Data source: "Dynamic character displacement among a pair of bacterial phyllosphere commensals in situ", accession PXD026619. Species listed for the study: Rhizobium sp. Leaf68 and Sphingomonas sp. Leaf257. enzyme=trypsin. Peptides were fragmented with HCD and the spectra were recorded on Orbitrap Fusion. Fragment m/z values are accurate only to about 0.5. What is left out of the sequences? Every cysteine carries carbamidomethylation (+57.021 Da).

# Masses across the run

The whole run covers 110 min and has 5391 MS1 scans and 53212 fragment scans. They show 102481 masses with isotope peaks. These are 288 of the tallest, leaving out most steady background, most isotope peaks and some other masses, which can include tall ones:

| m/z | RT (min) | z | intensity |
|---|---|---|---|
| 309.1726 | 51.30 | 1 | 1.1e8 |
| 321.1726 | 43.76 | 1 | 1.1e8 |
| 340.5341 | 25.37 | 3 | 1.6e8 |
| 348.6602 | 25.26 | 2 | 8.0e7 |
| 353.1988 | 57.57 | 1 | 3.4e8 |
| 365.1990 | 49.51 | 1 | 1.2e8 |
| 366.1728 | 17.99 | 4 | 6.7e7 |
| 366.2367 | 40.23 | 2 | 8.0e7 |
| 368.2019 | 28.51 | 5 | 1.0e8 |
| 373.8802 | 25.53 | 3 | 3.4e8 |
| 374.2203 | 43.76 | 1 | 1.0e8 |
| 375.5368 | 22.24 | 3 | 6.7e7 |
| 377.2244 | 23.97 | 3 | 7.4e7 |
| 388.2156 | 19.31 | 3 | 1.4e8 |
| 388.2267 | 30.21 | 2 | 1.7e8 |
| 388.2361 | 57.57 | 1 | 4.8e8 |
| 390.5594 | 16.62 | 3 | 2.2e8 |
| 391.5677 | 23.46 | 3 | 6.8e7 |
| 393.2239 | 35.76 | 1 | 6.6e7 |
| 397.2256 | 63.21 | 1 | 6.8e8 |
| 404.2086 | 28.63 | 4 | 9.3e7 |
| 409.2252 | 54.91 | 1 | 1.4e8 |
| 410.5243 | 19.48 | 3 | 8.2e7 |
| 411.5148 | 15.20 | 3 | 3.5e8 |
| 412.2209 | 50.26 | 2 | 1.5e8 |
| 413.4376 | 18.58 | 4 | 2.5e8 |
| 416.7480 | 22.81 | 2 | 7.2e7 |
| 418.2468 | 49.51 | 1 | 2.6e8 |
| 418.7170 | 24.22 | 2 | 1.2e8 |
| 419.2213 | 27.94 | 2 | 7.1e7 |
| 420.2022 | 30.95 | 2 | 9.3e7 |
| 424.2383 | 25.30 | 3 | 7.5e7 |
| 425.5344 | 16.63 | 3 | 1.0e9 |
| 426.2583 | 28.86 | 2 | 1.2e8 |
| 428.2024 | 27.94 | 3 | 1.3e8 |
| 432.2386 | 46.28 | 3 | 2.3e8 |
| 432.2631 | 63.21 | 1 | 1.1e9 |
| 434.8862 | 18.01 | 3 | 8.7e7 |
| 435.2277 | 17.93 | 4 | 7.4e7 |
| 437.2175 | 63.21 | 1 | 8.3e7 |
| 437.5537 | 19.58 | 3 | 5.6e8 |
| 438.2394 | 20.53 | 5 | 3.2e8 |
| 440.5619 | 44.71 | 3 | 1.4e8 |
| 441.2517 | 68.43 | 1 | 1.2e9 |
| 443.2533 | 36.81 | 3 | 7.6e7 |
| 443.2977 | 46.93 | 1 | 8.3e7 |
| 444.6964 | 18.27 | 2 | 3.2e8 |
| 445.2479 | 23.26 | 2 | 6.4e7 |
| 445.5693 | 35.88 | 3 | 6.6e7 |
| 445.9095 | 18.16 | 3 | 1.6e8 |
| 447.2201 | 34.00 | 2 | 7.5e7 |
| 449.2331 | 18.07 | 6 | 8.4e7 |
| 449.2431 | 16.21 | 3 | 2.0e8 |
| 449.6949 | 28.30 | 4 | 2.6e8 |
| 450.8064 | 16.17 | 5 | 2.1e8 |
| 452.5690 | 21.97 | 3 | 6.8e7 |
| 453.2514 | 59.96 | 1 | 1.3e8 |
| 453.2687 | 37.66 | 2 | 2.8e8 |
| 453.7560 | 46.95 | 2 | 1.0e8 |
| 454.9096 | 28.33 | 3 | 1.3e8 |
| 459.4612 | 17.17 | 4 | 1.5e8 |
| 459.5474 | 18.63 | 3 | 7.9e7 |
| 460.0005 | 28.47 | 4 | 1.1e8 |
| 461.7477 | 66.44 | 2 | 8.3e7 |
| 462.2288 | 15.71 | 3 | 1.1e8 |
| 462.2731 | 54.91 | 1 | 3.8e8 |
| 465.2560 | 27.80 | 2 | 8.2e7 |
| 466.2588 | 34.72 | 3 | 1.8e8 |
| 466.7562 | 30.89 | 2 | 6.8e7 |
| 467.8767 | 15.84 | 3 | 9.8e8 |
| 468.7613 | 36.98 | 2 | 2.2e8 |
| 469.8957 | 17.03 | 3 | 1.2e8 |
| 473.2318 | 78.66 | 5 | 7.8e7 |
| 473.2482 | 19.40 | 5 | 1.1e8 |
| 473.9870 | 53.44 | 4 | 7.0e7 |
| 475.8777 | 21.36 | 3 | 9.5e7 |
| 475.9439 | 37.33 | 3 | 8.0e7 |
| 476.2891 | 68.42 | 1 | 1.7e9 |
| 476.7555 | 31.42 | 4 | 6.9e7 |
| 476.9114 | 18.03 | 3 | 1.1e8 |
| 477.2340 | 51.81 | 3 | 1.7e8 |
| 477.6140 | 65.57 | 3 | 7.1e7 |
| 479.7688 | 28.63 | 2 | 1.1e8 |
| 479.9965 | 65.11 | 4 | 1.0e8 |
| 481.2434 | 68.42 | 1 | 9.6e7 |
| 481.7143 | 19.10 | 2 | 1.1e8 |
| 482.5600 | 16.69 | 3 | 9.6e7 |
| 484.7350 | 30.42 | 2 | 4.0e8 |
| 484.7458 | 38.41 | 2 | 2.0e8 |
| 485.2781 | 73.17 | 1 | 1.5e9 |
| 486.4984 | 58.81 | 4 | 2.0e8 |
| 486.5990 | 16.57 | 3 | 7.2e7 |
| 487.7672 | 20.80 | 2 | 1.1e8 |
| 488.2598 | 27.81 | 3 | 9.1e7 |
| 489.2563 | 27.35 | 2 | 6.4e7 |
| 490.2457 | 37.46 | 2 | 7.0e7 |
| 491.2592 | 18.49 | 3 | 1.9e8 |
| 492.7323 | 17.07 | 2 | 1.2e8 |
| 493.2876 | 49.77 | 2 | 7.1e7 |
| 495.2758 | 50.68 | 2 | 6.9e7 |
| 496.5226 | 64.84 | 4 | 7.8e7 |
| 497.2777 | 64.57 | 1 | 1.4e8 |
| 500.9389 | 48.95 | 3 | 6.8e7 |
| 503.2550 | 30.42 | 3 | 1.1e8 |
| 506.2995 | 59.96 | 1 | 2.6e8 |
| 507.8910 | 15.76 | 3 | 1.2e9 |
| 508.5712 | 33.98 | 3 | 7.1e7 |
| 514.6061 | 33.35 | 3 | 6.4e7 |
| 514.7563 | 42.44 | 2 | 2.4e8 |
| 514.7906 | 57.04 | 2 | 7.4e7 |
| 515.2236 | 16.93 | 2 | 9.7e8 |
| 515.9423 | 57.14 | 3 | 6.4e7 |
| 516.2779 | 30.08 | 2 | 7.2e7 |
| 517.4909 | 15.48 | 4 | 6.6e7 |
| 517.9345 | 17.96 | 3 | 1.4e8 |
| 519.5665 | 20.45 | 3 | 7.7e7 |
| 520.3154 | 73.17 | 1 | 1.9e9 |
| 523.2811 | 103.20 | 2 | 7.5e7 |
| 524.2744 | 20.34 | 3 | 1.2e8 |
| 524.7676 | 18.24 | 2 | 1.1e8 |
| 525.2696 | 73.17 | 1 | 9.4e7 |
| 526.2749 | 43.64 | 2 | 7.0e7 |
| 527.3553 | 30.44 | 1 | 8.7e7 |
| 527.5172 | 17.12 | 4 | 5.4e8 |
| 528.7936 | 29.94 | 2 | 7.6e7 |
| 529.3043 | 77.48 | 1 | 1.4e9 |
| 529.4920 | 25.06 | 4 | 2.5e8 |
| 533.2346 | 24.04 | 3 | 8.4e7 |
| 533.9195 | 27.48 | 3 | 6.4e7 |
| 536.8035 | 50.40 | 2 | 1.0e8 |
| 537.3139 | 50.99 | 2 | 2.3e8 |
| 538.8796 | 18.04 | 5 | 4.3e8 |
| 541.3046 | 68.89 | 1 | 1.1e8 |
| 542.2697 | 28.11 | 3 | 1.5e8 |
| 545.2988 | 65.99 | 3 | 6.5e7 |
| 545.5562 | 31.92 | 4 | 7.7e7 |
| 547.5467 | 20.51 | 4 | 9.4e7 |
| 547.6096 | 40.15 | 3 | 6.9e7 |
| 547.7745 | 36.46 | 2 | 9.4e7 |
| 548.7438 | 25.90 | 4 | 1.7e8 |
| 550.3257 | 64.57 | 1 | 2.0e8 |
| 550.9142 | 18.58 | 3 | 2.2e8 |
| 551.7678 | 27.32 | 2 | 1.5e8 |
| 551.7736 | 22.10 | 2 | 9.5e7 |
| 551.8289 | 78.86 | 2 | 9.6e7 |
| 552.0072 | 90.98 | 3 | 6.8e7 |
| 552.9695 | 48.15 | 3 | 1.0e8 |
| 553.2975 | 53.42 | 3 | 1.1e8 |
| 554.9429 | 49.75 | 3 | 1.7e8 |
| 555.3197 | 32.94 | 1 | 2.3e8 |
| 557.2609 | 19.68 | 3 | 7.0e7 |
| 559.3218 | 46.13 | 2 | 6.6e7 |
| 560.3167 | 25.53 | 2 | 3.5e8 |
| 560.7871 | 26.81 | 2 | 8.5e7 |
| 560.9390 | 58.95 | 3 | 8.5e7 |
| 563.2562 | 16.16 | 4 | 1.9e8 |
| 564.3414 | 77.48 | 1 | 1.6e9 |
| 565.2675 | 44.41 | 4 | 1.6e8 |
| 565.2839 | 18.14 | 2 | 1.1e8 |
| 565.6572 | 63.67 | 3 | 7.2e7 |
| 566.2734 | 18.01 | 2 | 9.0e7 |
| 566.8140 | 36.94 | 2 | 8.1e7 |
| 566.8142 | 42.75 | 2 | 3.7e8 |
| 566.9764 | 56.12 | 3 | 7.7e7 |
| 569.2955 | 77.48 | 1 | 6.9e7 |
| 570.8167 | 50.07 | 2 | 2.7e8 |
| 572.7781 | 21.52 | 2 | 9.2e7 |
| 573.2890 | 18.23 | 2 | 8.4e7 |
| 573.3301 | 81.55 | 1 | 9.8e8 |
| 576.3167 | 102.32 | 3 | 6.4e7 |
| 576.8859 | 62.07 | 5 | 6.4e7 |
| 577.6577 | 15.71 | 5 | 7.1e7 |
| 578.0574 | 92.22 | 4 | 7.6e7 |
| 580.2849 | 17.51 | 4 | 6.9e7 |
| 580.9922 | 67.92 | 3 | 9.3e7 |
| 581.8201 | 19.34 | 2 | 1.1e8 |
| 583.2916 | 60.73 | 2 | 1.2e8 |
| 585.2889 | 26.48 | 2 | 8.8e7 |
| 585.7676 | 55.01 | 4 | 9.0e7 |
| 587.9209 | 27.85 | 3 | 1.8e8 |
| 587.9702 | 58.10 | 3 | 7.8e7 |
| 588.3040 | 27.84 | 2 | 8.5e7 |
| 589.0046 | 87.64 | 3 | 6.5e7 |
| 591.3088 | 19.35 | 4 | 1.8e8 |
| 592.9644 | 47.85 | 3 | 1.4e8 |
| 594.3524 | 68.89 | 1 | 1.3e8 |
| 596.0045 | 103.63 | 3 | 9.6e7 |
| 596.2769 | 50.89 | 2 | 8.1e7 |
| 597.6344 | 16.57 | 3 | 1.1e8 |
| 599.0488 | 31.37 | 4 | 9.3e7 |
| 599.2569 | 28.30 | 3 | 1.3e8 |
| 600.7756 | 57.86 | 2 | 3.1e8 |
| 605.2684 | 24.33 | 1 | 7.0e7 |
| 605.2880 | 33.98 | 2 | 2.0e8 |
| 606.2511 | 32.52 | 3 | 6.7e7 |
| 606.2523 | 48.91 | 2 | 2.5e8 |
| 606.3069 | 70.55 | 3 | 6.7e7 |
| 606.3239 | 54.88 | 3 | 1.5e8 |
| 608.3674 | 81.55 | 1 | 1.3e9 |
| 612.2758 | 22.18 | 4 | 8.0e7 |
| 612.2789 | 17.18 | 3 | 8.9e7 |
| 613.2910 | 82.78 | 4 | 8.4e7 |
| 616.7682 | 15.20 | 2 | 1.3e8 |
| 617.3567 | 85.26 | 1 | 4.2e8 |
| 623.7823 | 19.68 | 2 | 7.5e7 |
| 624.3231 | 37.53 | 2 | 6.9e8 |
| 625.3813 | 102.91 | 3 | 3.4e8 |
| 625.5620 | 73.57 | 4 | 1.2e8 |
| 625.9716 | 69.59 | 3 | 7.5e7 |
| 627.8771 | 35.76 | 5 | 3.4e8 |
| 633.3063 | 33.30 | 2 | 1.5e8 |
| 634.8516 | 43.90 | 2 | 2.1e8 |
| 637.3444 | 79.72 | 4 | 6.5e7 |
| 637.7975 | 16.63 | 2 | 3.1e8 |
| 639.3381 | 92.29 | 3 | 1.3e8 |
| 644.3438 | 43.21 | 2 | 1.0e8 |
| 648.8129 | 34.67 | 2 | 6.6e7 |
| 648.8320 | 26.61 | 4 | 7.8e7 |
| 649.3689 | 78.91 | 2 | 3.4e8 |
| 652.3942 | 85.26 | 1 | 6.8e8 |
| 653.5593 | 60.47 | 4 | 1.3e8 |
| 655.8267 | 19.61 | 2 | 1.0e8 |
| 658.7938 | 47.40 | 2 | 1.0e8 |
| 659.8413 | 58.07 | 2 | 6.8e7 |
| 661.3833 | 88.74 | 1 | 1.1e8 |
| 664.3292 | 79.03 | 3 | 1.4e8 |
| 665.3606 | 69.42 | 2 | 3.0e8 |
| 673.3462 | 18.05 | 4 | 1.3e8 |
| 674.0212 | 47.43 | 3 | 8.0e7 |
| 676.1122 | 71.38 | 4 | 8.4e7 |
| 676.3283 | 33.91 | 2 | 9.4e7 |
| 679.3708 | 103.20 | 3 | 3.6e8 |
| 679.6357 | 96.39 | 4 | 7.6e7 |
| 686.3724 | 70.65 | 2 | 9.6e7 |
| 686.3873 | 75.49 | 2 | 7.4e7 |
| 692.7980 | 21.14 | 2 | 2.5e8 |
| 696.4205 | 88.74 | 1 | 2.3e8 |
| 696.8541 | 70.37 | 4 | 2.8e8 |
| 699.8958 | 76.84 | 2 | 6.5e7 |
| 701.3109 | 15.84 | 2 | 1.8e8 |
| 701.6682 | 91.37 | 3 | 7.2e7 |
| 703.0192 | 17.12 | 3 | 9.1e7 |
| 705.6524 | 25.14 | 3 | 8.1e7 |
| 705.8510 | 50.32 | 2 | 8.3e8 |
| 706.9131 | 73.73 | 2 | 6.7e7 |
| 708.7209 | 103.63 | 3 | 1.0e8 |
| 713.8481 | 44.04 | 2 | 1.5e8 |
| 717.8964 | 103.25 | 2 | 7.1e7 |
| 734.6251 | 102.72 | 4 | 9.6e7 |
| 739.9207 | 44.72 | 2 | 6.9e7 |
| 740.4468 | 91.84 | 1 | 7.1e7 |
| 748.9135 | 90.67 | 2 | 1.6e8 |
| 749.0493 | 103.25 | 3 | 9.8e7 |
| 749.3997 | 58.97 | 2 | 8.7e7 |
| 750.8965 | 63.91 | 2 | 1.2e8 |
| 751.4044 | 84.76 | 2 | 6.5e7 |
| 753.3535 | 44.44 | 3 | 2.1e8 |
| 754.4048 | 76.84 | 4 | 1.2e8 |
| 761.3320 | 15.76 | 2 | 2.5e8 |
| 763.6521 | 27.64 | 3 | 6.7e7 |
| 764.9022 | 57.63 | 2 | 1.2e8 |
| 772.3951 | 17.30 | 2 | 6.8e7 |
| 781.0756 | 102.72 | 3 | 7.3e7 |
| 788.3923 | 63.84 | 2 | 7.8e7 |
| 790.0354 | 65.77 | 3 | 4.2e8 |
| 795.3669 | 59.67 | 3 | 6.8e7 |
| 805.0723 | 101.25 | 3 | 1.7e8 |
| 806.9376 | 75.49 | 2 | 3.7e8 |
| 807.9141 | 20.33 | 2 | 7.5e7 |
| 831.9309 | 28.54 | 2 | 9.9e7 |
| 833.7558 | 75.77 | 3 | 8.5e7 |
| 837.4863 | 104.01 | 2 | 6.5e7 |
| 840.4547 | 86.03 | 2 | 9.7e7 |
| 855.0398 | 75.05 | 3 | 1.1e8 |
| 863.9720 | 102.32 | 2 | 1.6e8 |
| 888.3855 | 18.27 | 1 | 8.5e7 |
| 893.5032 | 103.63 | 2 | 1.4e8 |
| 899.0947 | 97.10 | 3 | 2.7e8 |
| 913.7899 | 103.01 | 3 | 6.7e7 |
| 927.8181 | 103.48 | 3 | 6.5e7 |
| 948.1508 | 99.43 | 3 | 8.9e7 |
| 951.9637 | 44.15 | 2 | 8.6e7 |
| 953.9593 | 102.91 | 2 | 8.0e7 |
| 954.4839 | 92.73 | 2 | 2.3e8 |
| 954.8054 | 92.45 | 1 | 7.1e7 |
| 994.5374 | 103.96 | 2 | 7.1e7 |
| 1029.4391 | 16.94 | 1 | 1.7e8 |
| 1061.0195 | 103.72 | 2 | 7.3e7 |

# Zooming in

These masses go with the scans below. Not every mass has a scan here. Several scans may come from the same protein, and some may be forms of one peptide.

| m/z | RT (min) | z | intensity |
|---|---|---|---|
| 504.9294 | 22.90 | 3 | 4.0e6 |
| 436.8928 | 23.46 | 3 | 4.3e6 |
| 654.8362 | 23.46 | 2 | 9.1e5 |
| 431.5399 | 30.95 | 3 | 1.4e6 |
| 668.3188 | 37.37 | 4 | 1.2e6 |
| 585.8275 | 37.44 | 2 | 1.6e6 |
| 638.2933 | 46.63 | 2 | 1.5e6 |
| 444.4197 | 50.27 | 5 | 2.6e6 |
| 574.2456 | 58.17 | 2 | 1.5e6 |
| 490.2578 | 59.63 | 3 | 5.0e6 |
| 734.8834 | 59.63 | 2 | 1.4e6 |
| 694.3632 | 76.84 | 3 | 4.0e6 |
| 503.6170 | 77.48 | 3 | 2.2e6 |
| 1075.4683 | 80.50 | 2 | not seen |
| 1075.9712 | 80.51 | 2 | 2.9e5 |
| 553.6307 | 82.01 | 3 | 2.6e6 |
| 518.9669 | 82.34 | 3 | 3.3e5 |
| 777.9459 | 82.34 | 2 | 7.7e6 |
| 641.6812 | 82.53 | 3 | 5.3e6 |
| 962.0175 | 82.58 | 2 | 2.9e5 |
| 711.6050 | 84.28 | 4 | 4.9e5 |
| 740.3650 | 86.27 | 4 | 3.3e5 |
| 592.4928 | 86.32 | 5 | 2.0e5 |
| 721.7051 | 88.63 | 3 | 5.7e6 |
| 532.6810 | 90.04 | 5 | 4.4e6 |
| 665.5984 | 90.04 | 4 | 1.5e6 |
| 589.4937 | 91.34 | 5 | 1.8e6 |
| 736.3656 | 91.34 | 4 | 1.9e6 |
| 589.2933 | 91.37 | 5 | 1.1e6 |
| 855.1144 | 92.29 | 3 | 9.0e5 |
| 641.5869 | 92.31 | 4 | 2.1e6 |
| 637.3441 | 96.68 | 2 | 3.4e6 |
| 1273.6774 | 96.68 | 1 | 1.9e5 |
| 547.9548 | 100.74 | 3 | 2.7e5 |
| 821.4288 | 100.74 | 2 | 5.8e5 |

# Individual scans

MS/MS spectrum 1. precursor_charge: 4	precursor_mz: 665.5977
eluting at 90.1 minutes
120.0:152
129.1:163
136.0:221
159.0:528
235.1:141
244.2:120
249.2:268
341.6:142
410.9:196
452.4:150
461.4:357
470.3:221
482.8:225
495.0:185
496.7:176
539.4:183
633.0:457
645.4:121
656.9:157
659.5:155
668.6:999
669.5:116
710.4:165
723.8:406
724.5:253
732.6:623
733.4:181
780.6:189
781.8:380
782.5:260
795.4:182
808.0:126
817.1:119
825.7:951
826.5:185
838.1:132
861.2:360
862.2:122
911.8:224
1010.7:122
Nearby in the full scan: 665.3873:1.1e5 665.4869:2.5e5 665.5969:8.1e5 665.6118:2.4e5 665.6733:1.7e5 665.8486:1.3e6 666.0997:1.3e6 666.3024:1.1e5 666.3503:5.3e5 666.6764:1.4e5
Fragment ions: 120.0 (imm. F), 129.1 (y1-H2O), 159.0 (imm. W), 244.2 (y2), 470.3 (b9^2), 495.0 (y9^2), 633.0 (y11^2), 668.6 (y12^2), 710.4 (b7), 732.6 (y13^2), 780.6 (y7), 825.7 (y14^2), 861.2 (y15^2), 911.8 (y16^2), 1010.7 (b10)
Proposed peptide: TAEHASLQTAWQAFEAHLGRPLPK, probability 90%
Protein: Glucokinase (glk, A0A7Y7UQE6, Sphingomonas sanguinis)

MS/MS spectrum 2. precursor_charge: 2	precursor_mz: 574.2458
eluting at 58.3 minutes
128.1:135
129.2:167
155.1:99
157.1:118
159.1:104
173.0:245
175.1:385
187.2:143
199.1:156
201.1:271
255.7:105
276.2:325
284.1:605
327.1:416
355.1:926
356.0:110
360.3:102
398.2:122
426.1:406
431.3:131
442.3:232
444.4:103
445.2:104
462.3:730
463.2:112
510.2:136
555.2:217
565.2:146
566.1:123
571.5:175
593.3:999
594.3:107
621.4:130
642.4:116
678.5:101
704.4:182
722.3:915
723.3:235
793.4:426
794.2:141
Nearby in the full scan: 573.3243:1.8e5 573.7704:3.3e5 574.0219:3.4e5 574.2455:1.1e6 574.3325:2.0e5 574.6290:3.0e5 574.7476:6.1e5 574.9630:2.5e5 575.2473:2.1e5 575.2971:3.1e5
Fragment ions: 157.1 (y1-H2O), 159.1 (imm. W), 175.1 (y1), 276.2 (y2), 284.1 (b3), 327.1 (a4), 355.1 (b4), 356.0 (b4 iso1), 398.2 (a5), 426.1 (b5), 445.2 (y3-NH3), 462.3 (y3), 463.2 (y3 iso1), 555.2 (b6), 565.2 (precursor-H2O^2), 593.3 (y4), 594.3 (y4 iso1), 722.3 (y5), 723.3 (y5 iso1), 793.4 (y6), 794.2 (y6 iso1)
Proposed peptide: [-17.0265]-QGDAAEMWTR, probability 99%
Protein: DUF305 domain-containing protein (HKX05_16210, A0A7Y7QZ88, Sphingomonas sanguinis)

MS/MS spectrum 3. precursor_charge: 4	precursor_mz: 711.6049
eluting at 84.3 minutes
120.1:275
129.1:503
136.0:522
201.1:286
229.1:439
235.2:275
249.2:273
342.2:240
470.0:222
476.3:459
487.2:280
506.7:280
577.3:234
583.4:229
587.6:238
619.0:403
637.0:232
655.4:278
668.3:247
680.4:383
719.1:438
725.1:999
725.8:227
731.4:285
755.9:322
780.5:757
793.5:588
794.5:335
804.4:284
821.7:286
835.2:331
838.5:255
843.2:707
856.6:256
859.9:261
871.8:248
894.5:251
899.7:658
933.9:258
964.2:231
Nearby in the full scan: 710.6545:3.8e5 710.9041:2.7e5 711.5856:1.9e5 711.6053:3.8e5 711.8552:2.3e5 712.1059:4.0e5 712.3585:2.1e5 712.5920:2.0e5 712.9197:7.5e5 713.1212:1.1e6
Fragment ions: 120.1 (imm. F), 136.0 (imm. Y), 201.1 (a2), 229.1 (b2), 342.2 (b3), 476.3 (y8^2), 487.2 (b4-H2O), 619.0 (y11^2), 680.4 (y18^3), 719.1 (y19^3), 725.1 (y13^2), 780.5 (y21^3), 793.5 (y6 or y14^2), 804.4 (b14^2), 843.2 (y15^2), 899.7 (y16^2)
Proposed peptide: LDLYGQDLQIVHPDLGDSAEGFRER, probability 90%
Protein: ATP-dependent DNA helicase RecG (recG, A0ABU5LNY0, Sphingomonas sanguinis)

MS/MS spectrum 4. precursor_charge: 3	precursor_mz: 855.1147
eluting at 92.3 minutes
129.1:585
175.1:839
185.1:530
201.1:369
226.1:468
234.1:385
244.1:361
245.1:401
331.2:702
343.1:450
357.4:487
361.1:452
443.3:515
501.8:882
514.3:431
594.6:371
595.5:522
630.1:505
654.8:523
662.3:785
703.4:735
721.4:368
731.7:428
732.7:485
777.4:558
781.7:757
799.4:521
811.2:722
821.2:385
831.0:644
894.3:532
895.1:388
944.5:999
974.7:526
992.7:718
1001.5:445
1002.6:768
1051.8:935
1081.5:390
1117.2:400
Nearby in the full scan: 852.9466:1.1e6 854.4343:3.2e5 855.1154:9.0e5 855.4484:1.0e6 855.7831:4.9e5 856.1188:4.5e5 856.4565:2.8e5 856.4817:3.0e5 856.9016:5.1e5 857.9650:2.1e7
Fragment ions: 175.1 (a2), 234.1 (y2), 331.2 (b3), 703.4 (b12^2), 732.7 (y6), 777.4 (b7), 894.3 (y15^2), 944.5 (y16^2), 974.7 (y8), 1001.5 (y17^2), 1051.8 (y18^2), 1117.2 (y19^2)
Proposed peptide: MAQMTITKQEKDIAELQAWLSK, probability 90%
Protein: DUF305 domain-containing protein (HKX05_16210, A0A7Y7QZ88, Sphingomonas sanguinis)

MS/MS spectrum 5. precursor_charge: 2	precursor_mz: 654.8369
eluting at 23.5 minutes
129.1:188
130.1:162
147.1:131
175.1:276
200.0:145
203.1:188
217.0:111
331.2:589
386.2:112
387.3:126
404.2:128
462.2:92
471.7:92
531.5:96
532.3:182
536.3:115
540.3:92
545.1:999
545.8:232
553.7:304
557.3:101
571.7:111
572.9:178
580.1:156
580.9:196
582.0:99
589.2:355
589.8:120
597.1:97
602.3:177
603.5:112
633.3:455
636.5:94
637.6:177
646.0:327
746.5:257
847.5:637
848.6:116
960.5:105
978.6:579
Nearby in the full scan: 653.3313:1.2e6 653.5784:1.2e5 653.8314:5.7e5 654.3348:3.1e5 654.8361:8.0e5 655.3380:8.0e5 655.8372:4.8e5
Fragment ions: 129.1 (y1-H2O), 147.1 (y1), 175.1 (a2), 203.1 (b2), 331.2 (b3), 386.2 (y3-H2O), 387.3 (y3-NH3), 404.2 (y3), 462.2 (b4), 532.3 (y4), 553.7 (y9^2), 589.2 (y10^2), 633.3 (y5), 646.0 (precursor-H2O^2), 746.5 (y6), 847.5 (y7), 848.6 (y7 iso1), 978.6 (y8)
Proposed peptide: MAQMTITKQEK, probability 99%
Protein: DUF305 domain-containing protein (HKX05_16210, A0A7Y7QZ88, Sphingomonas sanguinis)

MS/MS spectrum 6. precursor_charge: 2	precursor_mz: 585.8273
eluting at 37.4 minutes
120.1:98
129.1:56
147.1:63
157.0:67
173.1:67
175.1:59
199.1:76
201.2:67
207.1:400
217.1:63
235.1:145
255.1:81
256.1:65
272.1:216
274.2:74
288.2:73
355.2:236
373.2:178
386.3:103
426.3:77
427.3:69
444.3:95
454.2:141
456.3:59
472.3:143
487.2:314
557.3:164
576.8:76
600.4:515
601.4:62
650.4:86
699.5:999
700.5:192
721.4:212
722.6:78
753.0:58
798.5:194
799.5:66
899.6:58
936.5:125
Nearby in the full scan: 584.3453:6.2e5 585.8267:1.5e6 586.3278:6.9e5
Fragment ions: 129.1 (a2), 175.1 (y1), 255.1 (y2-NH3 or b3-NH3), 272.1 (b3 or y2), 355.2 (b4-H2O), 373.2 (b4), 386.3 (y3), 444.3 (a5), 454.2 (b5-H2O), 472.3 (b5), 487.2 (y4), 576.8 (precursor-H2O^2), 600.4 (y5), 601.4 (y5 iso1), 699.5 (y6), 700.5 (y6 iso1), 798.5 (y7), 799.5 (y7 iso1)
Proposed peptide: VGDTVVITNPR, probability 99%
Protein: Fumarylacetoacetate hydrolase family protein (HKX05_17100, A0A7Y7QY36, Sphingomonas sanguinis)

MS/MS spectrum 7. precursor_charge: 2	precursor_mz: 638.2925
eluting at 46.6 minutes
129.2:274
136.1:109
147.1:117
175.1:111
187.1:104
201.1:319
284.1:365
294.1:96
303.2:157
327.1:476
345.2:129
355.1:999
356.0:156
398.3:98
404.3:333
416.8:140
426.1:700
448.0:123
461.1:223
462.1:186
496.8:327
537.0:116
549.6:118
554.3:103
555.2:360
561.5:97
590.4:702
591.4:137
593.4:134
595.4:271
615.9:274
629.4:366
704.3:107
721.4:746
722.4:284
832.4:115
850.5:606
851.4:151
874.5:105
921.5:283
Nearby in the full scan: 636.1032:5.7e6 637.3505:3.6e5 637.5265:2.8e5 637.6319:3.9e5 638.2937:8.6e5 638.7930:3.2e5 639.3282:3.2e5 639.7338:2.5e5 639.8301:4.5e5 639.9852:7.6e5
Against scan 2, this peptide measures about 128.09 Da heavier. Recurring here: scan 2's b3, b4, b5 and b6. Shifted by that mass: that scan's y1 to 303.2 (y2 here), y2 to 404.3 (y3 here), y3 to 590.4 (y4 here), y4 to 721.4 (y5 here), y5 to 850.5 (y6 here).
Fragment ions: 129.2 (y1-H2O), 147.1 (y1), 284.1 (b3), 303.2 (y2), 327.1 (a4), 355.1 (b4), 356.0 (b4 iso1), 404.3 (y3), 426.1 (b5), 496.8 (y8^2), 554.3 (y9^2), 555.2 (b6), 590.4 (y4), 591.4 (y4 iso1), 629.4 (precursor-H2O^2), 704.3 (y5-NH3), 721.4 (y5), 722.4 (y5 iso1), 832.4 (y6-H2O), 850.5 (y6), 851.4 (y6 iso1), 921.5 (y7)
Proposed peptide: [-17.0265]-QGDAAEMWTRK, probability 99%
Protein: DUF305 domain-containing protein (HKX05_16210, A0A7Y7QZ88, Sphingomonas sanguinis)

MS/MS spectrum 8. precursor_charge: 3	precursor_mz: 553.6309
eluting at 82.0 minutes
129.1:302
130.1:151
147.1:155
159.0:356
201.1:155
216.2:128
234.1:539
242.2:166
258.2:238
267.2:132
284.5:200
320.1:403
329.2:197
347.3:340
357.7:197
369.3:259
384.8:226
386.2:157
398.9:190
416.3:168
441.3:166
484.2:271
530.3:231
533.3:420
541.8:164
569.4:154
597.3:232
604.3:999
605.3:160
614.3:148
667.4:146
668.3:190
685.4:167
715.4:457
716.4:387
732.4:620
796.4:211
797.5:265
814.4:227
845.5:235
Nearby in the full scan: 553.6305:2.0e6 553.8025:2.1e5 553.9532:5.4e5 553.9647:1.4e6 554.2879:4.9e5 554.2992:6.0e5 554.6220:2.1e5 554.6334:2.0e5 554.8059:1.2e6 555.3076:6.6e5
Fragment ions: 129.1 (y1-H2O), 147.1 (y1), 159.0 (imm. W), 216.2 (y2-H2O), 234.1 (y2), 258.2 (b2), 267.2 (y4^2), 329.2 (y3-H2O), 347.3 (y3), 386.2 (b3), 398.9 (b7-H2O^2), 484.2 (b4-NH3), 533.3 (y4), 597.3 (b5-NH3), 604.3 (y5), 605.3 (y5 iso1), 614.3 (b5), 667.4 (b6-H2O), 668.3 (b6-NH3), 685.4 (b6), 715.4 (y6-NH3), 732.4 (y6), 796.4 (b7-H2O), 814.4 (b7), 845.5 (y7)
Proposed peptide: QEKDIAELQAWLSK, probability 99%
Protein: DUF305 domain-containing protein (HKX05_16210, A0A7Y7QZ88, Sphingomonas sanguinis)

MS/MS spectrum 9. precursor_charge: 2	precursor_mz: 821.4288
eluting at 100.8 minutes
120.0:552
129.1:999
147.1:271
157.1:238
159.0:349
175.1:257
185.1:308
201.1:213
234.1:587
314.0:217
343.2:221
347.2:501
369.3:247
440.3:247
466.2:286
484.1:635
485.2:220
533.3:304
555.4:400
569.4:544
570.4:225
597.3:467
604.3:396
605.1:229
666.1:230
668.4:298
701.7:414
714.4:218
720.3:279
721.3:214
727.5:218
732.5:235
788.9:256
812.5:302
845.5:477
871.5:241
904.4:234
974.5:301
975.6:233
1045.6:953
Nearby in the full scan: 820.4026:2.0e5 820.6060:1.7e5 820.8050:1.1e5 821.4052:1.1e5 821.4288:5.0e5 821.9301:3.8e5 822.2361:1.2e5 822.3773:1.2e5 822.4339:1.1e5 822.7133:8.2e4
Compared with scan 8, the neutral mass is about 17.03 Da lighter. Recurring here: scan 8's y1, y2, y3, y4, y5, y6 and y7. Shifted by that mass: scan 8's b3 to 369.3, b5 to 597.3, b6 to 668.4.
Fragment ions: 129.1 (y1-H2O), 147.1 (y1), 159.0 (imm. W), 234.1 (y2), 347.2 (y3), 369.3 (b3), 466.2 (b4-H2O), 484.1 (b4), 485.2 (b4 iso1), 533.3 (y4), 555.4 (b10^2), 597.3 (b5), 604.3 (y5), 668.4 (b6), 701.7 (y12^2), 714.4 (y6-H2O), 732.5 (y6), 812.5 (precursor-H2O^2), 845.5 (y7), 974.5 (y8), 975.6 (y8 iso1), 1045.6 (y9)
Proposed peptide: [-17.0265]-QEKDIAELQAWLSK, probability 99%
Protein: DUF305 domain-containing protein (HKX05_16210, A0A7Y7QZ88, Sphingomonas sanguinis)

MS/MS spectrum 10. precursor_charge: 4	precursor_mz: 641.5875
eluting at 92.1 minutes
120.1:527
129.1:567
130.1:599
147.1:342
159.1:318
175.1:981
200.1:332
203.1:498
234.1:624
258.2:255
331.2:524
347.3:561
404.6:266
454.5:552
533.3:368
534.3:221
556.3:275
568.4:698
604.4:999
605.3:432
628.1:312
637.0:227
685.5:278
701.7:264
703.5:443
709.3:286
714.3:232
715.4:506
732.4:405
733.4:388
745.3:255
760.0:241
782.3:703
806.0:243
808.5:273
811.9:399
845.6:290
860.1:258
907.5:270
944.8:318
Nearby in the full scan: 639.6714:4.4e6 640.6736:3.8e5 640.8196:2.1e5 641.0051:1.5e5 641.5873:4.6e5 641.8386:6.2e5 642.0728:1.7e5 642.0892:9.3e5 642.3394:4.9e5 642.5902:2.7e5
Same neutral mass as scan 4, at another charge and at about the same time. Shared peaks include scan 4's b3, b12^2, y2, y6 and y16^2.
Fragment ions: 129.1 (y1-H2O), 147.1 (y1), 159.1 (imm. W), 175.1 (a2), 203.1 (b2), 234.1 (y2), 331.2 (b3), 347.3 (y3), 533.3 (y4), 604.4 (y5), 605.3 (y5 iso1), 701.7 (y12^2 or y18^3), 703.5 (b12^2), 732.4 (y6), 745.3 (y19^3), 760.0 (b13^2), 845.6 (y7), 860.1 (b15^2), 907.5 (b16-H2O^2), 944.8 (y16^2)
Proposed peptide: MAQMTITKQEKDIAELQAWLSK, probability 99%
Protein: DUF305 domain-containing protein (HKX05_16210, A0A7Y7QZ88, Sphingomonas sanguinis)

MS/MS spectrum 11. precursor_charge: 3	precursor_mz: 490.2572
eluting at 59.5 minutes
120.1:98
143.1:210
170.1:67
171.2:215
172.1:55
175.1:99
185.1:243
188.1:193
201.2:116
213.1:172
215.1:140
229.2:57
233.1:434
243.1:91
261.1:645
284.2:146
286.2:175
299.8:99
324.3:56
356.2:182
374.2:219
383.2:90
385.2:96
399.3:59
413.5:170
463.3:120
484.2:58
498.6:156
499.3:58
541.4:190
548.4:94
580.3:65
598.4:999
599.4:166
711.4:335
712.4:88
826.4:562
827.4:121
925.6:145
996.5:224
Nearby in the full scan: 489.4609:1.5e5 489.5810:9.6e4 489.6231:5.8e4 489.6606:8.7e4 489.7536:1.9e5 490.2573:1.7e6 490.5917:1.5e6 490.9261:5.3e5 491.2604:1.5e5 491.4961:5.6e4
Fragment ions: 175.1 (y1), 229.2 (y2-NH3), 233.1 (a2), 243.1 (b2-H2O), 261.1 (b2), 299.8 (y6^2), 356.2 (y7^2 or b3-H2O), 374.2 (b3), 383.2 (y3), 463.3 (y9^2), 498.6 (y10^2), 541.4 (y5), 548.4 (y11^2), 580.3 (y6-H2O), 598.4 (y6), 599.4 (y6 iso1), 711.4 (y7), 712.4 (y7 iso1), 826.4 (y8), 827.4 (y8 iso1), 925.6 (y9), 996.5 (y10)
Proposed peptide: MEIVAVDIGGTHAR, probability 99%
Protein: Glucokinase (glk, A0A7Y7UQE6, Sphingomonas sanguinis)

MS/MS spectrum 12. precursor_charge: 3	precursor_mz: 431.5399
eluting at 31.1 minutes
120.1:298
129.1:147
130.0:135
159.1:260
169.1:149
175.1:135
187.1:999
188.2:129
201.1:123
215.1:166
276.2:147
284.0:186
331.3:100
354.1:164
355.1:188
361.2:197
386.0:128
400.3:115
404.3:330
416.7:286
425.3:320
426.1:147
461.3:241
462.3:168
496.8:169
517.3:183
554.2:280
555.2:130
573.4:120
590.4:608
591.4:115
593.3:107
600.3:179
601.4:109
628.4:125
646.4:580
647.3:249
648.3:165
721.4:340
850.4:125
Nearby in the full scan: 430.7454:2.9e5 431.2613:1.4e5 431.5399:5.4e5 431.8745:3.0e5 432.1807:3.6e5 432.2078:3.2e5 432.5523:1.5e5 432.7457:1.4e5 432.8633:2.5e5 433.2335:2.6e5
Relative to scan 7, the neutral mass is about 17.03 Da heavier. Shared peaks include that scan's y3, y4, y5, y6 and y8^2.
Fragment ions: 129.1 (y1-H2O), 159.1 (imm. W), 169.1 (b2-NH3), 354.1 (b4-H2O), 355.1 (b4-NH3), 361.2 (y5^2), 404.3 (y3), 461.3 (y7^2), 496.8 (y8^2), 554.2 (y9^2 or b6-H2O), 573.4 (y4-NH3), 590.4 (y4), 591.4 (y4 iso1), 721.4 (y5), 850.4 (y6)
Proposed peptide: QGDAAEMWTRK, probability 99%
Protein: DUF305 domain-containing protein (HKX05_16210, A0A7Y7QZ88, Sphingomonas sanguinis)

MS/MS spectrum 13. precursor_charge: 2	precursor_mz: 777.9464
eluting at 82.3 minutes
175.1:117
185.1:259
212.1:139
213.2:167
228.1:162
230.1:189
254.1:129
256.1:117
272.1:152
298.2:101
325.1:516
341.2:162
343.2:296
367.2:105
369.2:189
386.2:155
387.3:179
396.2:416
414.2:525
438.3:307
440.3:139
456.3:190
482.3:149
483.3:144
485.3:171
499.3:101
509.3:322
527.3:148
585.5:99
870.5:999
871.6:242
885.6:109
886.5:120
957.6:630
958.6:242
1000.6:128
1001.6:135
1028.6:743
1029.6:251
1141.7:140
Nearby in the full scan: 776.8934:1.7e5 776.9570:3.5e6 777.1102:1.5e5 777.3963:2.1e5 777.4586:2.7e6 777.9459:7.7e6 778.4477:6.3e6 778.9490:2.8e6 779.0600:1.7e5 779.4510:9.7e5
Fragment ions: 175.1 (y1), 212.1 (b3-H2O), 230.1 (b3), 325.1 (b4-H2O), 343.2 (b4), 369.2 (y3-H2O), 386.2 (a5), 387.3 (y3), 396.2 (b5-H2O), 414.2 (b5), 485.3 (y4-NH3), 499.3 (a6), 509.3 (b6-H2O), 527.3 (b6), 870.5 (y8), 871.6 (y8 iso1), 957.6 (y9), 958.6 (y9 iso1), 1028.6 (y10), 1029.6 (y10 iso1), 1141.7 (y11)
Proposed peptide: AASLAIASPITGDVIR, probability 99%
Protein: Glucokinase (glk, A0A7Y7UQE6, Sphingomonas sanguinis)

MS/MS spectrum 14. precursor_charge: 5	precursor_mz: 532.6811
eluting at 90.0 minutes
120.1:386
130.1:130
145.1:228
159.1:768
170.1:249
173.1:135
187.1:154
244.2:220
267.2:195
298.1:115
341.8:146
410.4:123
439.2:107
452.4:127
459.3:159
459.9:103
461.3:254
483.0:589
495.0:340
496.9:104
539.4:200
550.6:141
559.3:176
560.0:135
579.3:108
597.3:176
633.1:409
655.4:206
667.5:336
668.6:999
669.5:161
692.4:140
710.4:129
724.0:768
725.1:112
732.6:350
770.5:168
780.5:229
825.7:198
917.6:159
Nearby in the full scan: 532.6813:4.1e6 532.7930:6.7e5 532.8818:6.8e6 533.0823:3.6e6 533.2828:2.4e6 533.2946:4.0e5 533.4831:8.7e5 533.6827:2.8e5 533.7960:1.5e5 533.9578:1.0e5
Same neutral mass as scan 1, at another charge and at about the same time. Recurring here: that scan's b7, y2, y7, y9^2, y11^2, y12^2, y13^2 and y14^2.
Fragment ions: 120.1 (imm. F), 130.1 (y1-NH3), 145.1 (a2), 159.1 (imm. W), 173.1 (b2), 244.2 (y2), 439.2 (b4), 459.3 (y8^2), 495.0 (y9^2), 559.3 (y10^2), 579.3 (b6-H2O), 597.3 (b6), 633.1 (y11^2), 667.5 (y6), 668.6 (y12^2), 692.4 (b7-H2O), 710.4 (b7), 732.6 (y13^2), 780.5 (y7), 825.7 (y14^2), 917.6 (y8)
Proposed peptide: TAEHASLQTAWQAFEAHLGRPLPK, probability 99%
Protein: Glucokinase (glk, A0A7Y7UQE6, Sphingomonas sanguinis)

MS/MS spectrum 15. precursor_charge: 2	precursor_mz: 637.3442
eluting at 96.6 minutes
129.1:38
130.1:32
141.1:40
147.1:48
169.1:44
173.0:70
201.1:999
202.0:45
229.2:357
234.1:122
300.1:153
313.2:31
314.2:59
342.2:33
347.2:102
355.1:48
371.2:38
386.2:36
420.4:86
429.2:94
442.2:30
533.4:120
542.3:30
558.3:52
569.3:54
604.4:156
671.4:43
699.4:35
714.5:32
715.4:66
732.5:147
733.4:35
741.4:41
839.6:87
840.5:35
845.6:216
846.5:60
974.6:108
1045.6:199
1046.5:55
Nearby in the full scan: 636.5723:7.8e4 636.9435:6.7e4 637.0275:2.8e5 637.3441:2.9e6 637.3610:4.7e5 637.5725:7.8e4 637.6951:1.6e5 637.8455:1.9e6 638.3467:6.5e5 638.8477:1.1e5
Compared with scan 8, this peptide measures about 385.20 Da lighter. The peaks in common include that scan's y1, y2, y3, y4, y5, y6 and y7. Moved by the same mass: scan 8's b5 to 229.2 (b2 here), b6 to 300.1 (b3 here), b7 to 429.2 (b4 here).
Fragment ions: 129.1 (y1-H2O), 147.1 (y1), 201.1 (a2), 229.2 (b2), 234.1 (y2), 300.1 (b3), 347.2 (y3), 429.2 (b4), 533.4 (y4), 542.3 (b5), 604.4 (y5), 714.5 (y6-H2O), 715.4 (y6-NH3), 732.5 (y6), 733.4 (y6 iso1), 741.4 (b7), 845.6 (y7), 846.5 (y7 iso1), 974.6 (y8), 1045.6 (y9), 1046.5 (y9 iso1)
Proposed peptide: DIAELQAWLSK, probability 99%
Protein: DUF305 domain-containing protein (HKX05_16210, A0A7Y7QZ88, Sphingomonas sanguinis)

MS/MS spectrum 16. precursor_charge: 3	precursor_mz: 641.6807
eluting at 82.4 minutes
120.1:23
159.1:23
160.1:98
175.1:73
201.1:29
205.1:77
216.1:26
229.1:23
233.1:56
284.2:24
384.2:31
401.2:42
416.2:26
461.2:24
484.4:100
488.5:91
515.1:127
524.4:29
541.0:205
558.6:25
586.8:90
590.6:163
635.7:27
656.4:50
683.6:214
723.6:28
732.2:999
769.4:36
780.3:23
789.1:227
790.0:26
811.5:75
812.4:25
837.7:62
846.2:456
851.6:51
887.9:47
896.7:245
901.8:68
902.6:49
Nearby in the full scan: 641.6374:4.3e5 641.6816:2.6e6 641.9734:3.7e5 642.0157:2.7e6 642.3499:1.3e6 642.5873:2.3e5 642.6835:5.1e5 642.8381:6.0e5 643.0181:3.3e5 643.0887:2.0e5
Fragment ions: 159.1 (imm. W), 175.1 (y1), 201.1 (y3^2), 205.1 (a2), 233.1 (b2), 384.2 (y3-NH3), 401.2 (y3), 461.2 (b4), 484.4 (y8^2), 488.5 (y12^3), 541.0 (y9^2), 590.6 (y10^2), 683.6 (y11^2), 732.2 (y12^2), 789.1 (y13^2), 811.5 (y7), 812.4 (y7 iso1), 846.2 (y14^2), 896.7 (y15^2)
Proposed peptide: MTNNPWVIRPSLIPER, probability 99%
Protein: Glucokinase (glk, A0A7Y7UQE6, Sphingomonas sanguinis)

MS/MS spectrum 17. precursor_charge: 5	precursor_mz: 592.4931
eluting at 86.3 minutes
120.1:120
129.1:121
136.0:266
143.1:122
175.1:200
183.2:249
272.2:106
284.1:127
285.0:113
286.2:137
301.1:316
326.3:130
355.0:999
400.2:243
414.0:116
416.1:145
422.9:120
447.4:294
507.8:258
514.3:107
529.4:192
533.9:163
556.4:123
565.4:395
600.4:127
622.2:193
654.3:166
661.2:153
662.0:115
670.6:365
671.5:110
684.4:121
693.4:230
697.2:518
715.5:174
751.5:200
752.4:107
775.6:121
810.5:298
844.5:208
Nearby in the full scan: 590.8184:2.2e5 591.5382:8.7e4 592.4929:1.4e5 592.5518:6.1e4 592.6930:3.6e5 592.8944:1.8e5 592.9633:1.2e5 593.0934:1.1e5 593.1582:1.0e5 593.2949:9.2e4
Fragment ions: 136.0 (imm. Y), 175.1 (y1), 286.2 (y2-NH3), 301.1 (b2), 400.2 (b3), 416.1 (y3), 422.9 (y7^2), 507.8 (y9^2), 529.4 (y4), 565.4 (y10^2), 600.4 (y5), 670.6 (y12^2), 693.4 (b12^2), 715.5 (y6), 810.5 (b14^2), 844.5 (y7)
Proposed peptide: YHVIETEGGHM[+15.9949]DYAPLDGIEDAILKR, probability 99%
Protein: Glucokinase (glk, A0A7Y7UQE6, Sphingomonas sanguinis)

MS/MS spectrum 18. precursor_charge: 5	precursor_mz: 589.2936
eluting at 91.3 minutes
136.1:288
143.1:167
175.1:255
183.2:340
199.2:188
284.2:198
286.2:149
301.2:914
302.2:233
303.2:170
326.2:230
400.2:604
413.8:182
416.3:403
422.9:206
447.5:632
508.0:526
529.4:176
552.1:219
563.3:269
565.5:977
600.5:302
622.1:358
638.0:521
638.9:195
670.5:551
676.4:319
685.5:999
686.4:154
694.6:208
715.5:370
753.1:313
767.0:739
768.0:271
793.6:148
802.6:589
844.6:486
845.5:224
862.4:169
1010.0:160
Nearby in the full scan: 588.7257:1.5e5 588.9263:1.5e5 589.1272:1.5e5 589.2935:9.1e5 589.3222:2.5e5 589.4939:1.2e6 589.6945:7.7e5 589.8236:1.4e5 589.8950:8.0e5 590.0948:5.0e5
Against scan 17, the neutral mass is about 16.00 Da lighter. Recurring here: that scan's y4, y5, y6, y7, y7^2, y9^2, y10^2 and y12^2. Shifted by that mass, divided by the ion's charge: that scan's b12^2 to 685.5, b14^2 to 802.6.
Fragment ions: 136.1 (imm. Y), 175.1 (y1), 284.2 (b2-NH3), 286.2 (y2-NH3), 301.2 (b2), 303.2 (y2), 400.2 (b3), 416.3 (y3), 422.9 (y7^2), 508.0 (y9^2), 529.4 (y4), 565.5 (y10^2), 600.5 (y5), 622.1 (y11^2), 670.5 (y12^2), 685.5 (b12^2), 715.5 (y6), 767.0 (b13^2), 793.6 (b14-H2O^2), 802.6 (b14^2), 844.6 (y7), 845.5 (y7 iso1)
Proposed peptide: YHVIETEGGHMDYAPLDGIEDAILKR, probability 99%
Protein: Glucokinase (glk, A0A7Y7UQE6, Sphingomonas sanguinis)

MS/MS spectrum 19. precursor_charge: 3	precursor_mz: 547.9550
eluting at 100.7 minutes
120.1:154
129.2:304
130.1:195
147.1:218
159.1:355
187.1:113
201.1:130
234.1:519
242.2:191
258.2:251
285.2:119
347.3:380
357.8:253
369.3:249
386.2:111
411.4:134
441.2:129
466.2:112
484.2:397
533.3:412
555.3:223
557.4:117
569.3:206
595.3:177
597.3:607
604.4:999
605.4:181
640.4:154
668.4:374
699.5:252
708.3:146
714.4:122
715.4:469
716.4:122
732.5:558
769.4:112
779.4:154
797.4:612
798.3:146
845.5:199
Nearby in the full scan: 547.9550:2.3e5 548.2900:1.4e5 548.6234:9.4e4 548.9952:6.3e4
Same neutral mass as scan 9, at another charge and at about the same time. Recurring here: scan 9's b10^2, y1, y2, y3, y4, y5, y6 and y7.
Fragment ions: 129.2 (y1-H2O), 147.1 (y1), 159.1 (imm. W), 234.1 (y2), 347.3 (y3), 369.3 (b3), 466.2 (b4-H2O), 484.2 (b4), 533.3 (y4), 555.3 (b10^2), 569.3 (a5), 597.3 (b5), 604.4 (y5), 605.4 (y5 iso1), 640.4 (a6), 668.4 (b6), 714.4 (y6-H2O), 715.4 (y6-NH3), 716.4 (y6-NH3 iso1), 732.5 (y6), 779.4 (b7-H2O), 797.4 (b7), 798.3 (b7 iso1), 845.5 (y7)
Proposed peptide: [-17.0265]-QEKDIAELQAWLSK, probability 99%
Protein: DUF305 domain-containing protein (HKX05_16210, A0A7Y7QZ88, Sphingomonas sanguinis)

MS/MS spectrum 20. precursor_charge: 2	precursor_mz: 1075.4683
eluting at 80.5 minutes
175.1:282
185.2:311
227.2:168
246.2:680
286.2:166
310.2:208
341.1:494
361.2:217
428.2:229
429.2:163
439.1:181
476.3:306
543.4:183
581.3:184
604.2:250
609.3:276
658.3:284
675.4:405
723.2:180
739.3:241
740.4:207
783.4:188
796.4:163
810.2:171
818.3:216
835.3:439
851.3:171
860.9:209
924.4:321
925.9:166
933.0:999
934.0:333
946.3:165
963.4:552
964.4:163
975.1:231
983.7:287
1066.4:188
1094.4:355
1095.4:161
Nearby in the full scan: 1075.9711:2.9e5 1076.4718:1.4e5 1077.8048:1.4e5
Fragment ions: 175.1 (y1), 185.2 (b2), 246.2 (y2), 286.2 (b3), 361.2 (y3), 476.3 (y4), 604.2 (y5), 609.3 (b6-NH3), 658.3 (y6-NH3), 675.4 (y6), 739.3 (b7-H2O), 818.3 (y7-NH3), 835.3 (y7), 933.0 (y16^2), 946.3 (y8-NH3), 963.4 (y8), 964.4 (y8 iso1), 983.7 (y17^2), 1066.4 (precursor-H2O^2), 1094.4 (y9), 1095.4 (y9 iso1)
Proposed peptide: LATPENMADLMQCAQDDAR, probability 99%
Protein: ATP-dependent DNA helicase RecG (recG, A0ABU5LNY0, Sphingomonas sanguinis)

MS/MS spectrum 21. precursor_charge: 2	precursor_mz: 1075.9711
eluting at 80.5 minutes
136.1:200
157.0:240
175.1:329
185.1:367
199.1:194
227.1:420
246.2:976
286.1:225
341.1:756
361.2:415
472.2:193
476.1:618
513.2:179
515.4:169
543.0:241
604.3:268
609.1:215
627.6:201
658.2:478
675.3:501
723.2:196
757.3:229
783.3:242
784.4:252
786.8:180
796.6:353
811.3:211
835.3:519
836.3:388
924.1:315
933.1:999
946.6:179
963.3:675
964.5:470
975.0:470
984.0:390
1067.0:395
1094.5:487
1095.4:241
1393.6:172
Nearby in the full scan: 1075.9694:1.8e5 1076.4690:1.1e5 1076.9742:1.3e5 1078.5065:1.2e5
Fragment ions: 157.0 (a2 or y1-H2O), 175.1 (y1), 185.1 (b2), 246.2 (y2), 286.1 (b3), 361.2 (y3), 476.1 (y4), 604.3 (y5), 675.3 (y6), 757.3 (b7), 811.3 (b8-NH3), 835.3 (y7), 933.1 (y16^2), 963.3 (y8), 964.5 (y8 iso1), 1094.5 (y9), 1095.4 (y9 iso1), 1393.6 (y12)
Proposed peptide: LATPENMADLMQCAQDDAR at M+1, probability 99%
Protein: ATP-dependent DNA helicase RecG (recG, A0ABU5LNY0, Sphingomonas sanguinis)

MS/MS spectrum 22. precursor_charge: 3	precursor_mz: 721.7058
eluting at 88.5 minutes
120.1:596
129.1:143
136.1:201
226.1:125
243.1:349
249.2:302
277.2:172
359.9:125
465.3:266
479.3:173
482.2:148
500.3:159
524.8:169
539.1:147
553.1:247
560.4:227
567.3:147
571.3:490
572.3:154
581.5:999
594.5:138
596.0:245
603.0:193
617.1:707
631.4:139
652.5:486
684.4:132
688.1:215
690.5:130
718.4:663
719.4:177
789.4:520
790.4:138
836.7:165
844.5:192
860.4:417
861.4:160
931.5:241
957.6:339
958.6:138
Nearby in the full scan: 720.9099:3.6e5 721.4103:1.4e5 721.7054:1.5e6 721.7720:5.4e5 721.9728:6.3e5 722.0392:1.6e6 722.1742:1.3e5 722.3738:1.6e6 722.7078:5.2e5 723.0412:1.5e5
Fragment ions: 120.1 (imm. F), 243.1 (y2), 359.9 (y6^2), 465.3 (b4), 479.3 (b9^2), 482.2 (y4-H2O), 500.3 (y4), 553.1 (b10^2), 571.3 (y5), 572.3 (y5 iso1), 581.5 (b11^2), 617.1 (b12^2), 652.5 (b13^2), 684.4 (y20^3), 688.1 (b14^2), 690.5 (b6), 718.4 (y6), 719.4 (y6 iso1), 789.4 (y7), 790.4 (y7 iso1), 844.5 (b8), 860.4 (y8), 861.4 (y8 iso1), 931.5 (y9), 957.6 (b9), 958.6 (b9 iso1)
Proposed peptide: LITHPQPGLFGAAAAFAQEHS, probability 99%
Protein: Glucokinase (glk, A0A7Y7UQE6, Sphingomonas sanguinis)

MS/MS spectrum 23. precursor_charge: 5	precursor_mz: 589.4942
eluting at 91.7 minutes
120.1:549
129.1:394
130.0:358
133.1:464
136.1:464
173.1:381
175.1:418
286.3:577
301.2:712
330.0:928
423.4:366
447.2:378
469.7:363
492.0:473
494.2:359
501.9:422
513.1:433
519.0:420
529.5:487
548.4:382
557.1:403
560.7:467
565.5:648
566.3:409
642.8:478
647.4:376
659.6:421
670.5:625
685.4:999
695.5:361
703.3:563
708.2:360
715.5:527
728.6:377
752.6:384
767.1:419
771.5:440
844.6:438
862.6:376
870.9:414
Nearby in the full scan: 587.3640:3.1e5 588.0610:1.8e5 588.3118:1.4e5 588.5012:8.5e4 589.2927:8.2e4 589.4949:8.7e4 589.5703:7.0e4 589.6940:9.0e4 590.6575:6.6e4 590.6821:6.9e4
Fragment ions: 136.1 (imm. Y), 175.1 (y1), 301.2 (b2), 529.5 (y4), 715.5 (y6), 767.1 (b13^2), 844.6 (y7)
Proposed peptide: YHVIETEGGHMDYAPLDGIEDAILKR at M+1, probability 90%
Protein: Glucokinase (glk, A0A7Y7UQE6, Sphingomonas sanguinis)

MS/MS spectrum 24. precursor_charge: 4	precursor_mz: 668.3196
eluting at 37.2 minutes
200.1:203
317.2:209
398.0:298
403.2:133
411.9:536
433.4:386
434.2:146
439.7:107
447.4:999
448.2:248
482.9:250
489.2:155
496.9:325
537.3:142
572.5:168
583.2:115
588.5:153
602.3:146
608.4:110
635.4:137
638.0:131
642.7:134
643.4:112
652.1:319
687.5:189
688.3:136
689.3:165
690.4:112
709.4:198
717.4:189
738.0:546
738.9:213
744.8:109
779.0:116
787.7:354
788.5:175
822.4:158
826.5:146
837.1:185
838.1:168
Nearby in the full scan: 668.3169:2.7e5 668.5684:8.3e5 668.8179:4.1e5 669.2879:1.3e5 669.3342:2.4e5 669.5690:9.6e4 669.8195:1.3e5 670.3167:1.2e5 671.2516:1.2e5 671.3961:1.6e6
Fragment ions: no ion series assigned
Proposed peptide: no confident match

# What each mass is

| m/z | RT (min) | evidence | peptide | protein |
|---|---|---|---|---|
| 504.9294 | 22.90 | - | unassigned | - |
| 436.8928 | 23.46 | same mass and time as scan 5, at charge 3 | MAQMTITKQEK | DUF305 domain-containing protein (A0A7Y7QZ88) |
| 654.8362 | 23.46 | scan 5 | MAQMTITKQEK | DUF305 domain-containing protein (A0A7Y7QZ88) |
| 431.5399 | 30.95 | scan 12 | QGDAAEMWTRK | DUF305 domain-containing protein (A0A7Y7QZ88) |
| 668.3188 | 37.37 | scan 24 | unassigned | - |
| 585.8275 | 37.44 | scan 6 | VGDTVVITNPR | Fumarylacetoacetate hydrolase family protein (A0A7Y7QY36) |
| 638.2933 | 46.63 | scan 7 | [-17.0265]-QGDAAEMWTRK | DUF305 domain-containing protein (A0A7Y7QZ88) |
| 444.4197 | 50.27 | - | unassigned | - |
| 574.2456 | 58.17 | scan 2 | [-17.0265]-QGDAAEMWTR | DUF305 domain-containing protein (A0A7Y7QZ88) |
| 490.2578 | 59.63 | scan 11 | MEIVAVDIGGTHAR | glk |
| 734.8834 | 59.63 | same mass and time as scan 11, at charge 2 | MEIVAVDIGGTHAR | glk |
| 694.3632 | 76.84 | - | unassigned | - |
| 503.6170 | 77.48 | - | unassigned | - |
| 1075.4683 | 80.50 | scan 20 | LATPENMADLMQCAQDDAR | recG |
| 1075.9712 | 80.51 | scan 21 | LATPENMADLMQCAQDDAR at M+1 | recG |
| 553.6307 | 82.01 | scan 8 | QEKDIAELQAWLSK | DUF305 domain-containing protein (A0A7Y7QZ88) |
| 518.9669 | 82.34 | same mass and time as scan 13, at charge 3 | AASLAIASPITGDVIR | glk |
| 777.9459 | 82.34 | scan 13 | AASLAIASPITGDVIR | glk |
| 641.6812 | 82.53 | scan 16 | MTNNPWVIRPSLIPER | glk |
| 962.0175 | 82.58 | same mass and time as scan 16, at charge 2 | MTNNPWVIRPSLIPER | glk |
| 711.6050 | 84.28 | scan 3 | LDLYGQDLQIVHPDLGDSAEGFRER | recG |
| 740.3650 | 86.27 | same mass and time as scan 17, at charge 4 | YHVIETEGGHM[+15.9949]DYAPLDGIEDAILKR | glk |
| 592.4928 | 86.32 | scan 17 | YHVIETEGGHM[+15.9949]DYAPLDGIEDAILKR | glk |
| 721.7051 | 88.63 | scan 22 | LITHPQPGLFGAAAAFAQEHS | glk |
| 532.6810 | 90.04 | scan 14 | TAEHASLQTAWQAFEAHLGRPLPK | glk |
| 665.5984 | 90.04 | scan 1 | TAEHASLQTAWQAFEAHLGRPLPK | glk |
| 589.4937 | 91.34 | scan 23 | YHVIETEGGHMDYAPLDGIEDAILKR at M+1 | glk |
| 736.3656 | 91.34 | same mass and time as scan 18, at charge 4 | YHVIETEGGHMDYAPLDGIEDAILKR | glk |
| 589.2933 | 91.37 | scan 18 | YHVIETEGGHMDYAPLDGIEDAILKR | glk |
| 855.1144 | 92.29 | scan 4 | MAQMTITKQEKDIAELQAWLSK | DUF305 domain-containing protein (A0A7Y7QZ88) |
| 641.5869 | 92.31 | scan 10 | MAQMTITKQEKDIAELQAWLSK | DUF305 domain-containing protein (A0A7Y7QZ88) |
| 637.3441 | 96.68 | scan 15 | DIAELQAWLSK | DUF305 domain-containing protein (A0A7Y7QZ88) |
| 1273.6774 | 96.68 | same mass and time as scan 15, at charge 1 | DIAELQAWLSK | DUF305 domain-containing protein (A0A7Y7QZ88) |
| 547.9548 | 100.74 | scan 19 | [-17.0265]-QEKDIAELQAWLSK | DUF305 domain-containing protein (A0A7Y7QZ88) |
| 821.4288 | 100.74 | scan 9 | [-17.0265]-QEKDIAELQAWLSK | DUF305 domain-containing protein (A0A7Y7QZ88) |

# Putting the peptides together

- Scans 1, 11, 13, 14, 16, 17, 18, 22 and 23: 6 peptides of Glucokinase (glk, A0A7Y7UQE6, Sphingomonas sanguinis). These scans cover residues 1-14, 36-91, 155-180 and 301-321 of its 321 residues.
- Scans 2, 4, 5, 7, 8, 9, 10, 12, 15 and 19: 6 peptides of DUF305 domain-containing protein (HKX05_16210, A0A7Y7QZ88, Sphingomonas sanguinis). These scans cover residues 66-76 and 103-124 of its 130 residues.
- Scans 3, 20 and 21: 2 peptides of ATP-dependent DNA helicase RecG (recG, A0ABU5LNY0, Sphingomonas sanguinis). These scans cover residues 123-147 and 630-648 of its 684 residues.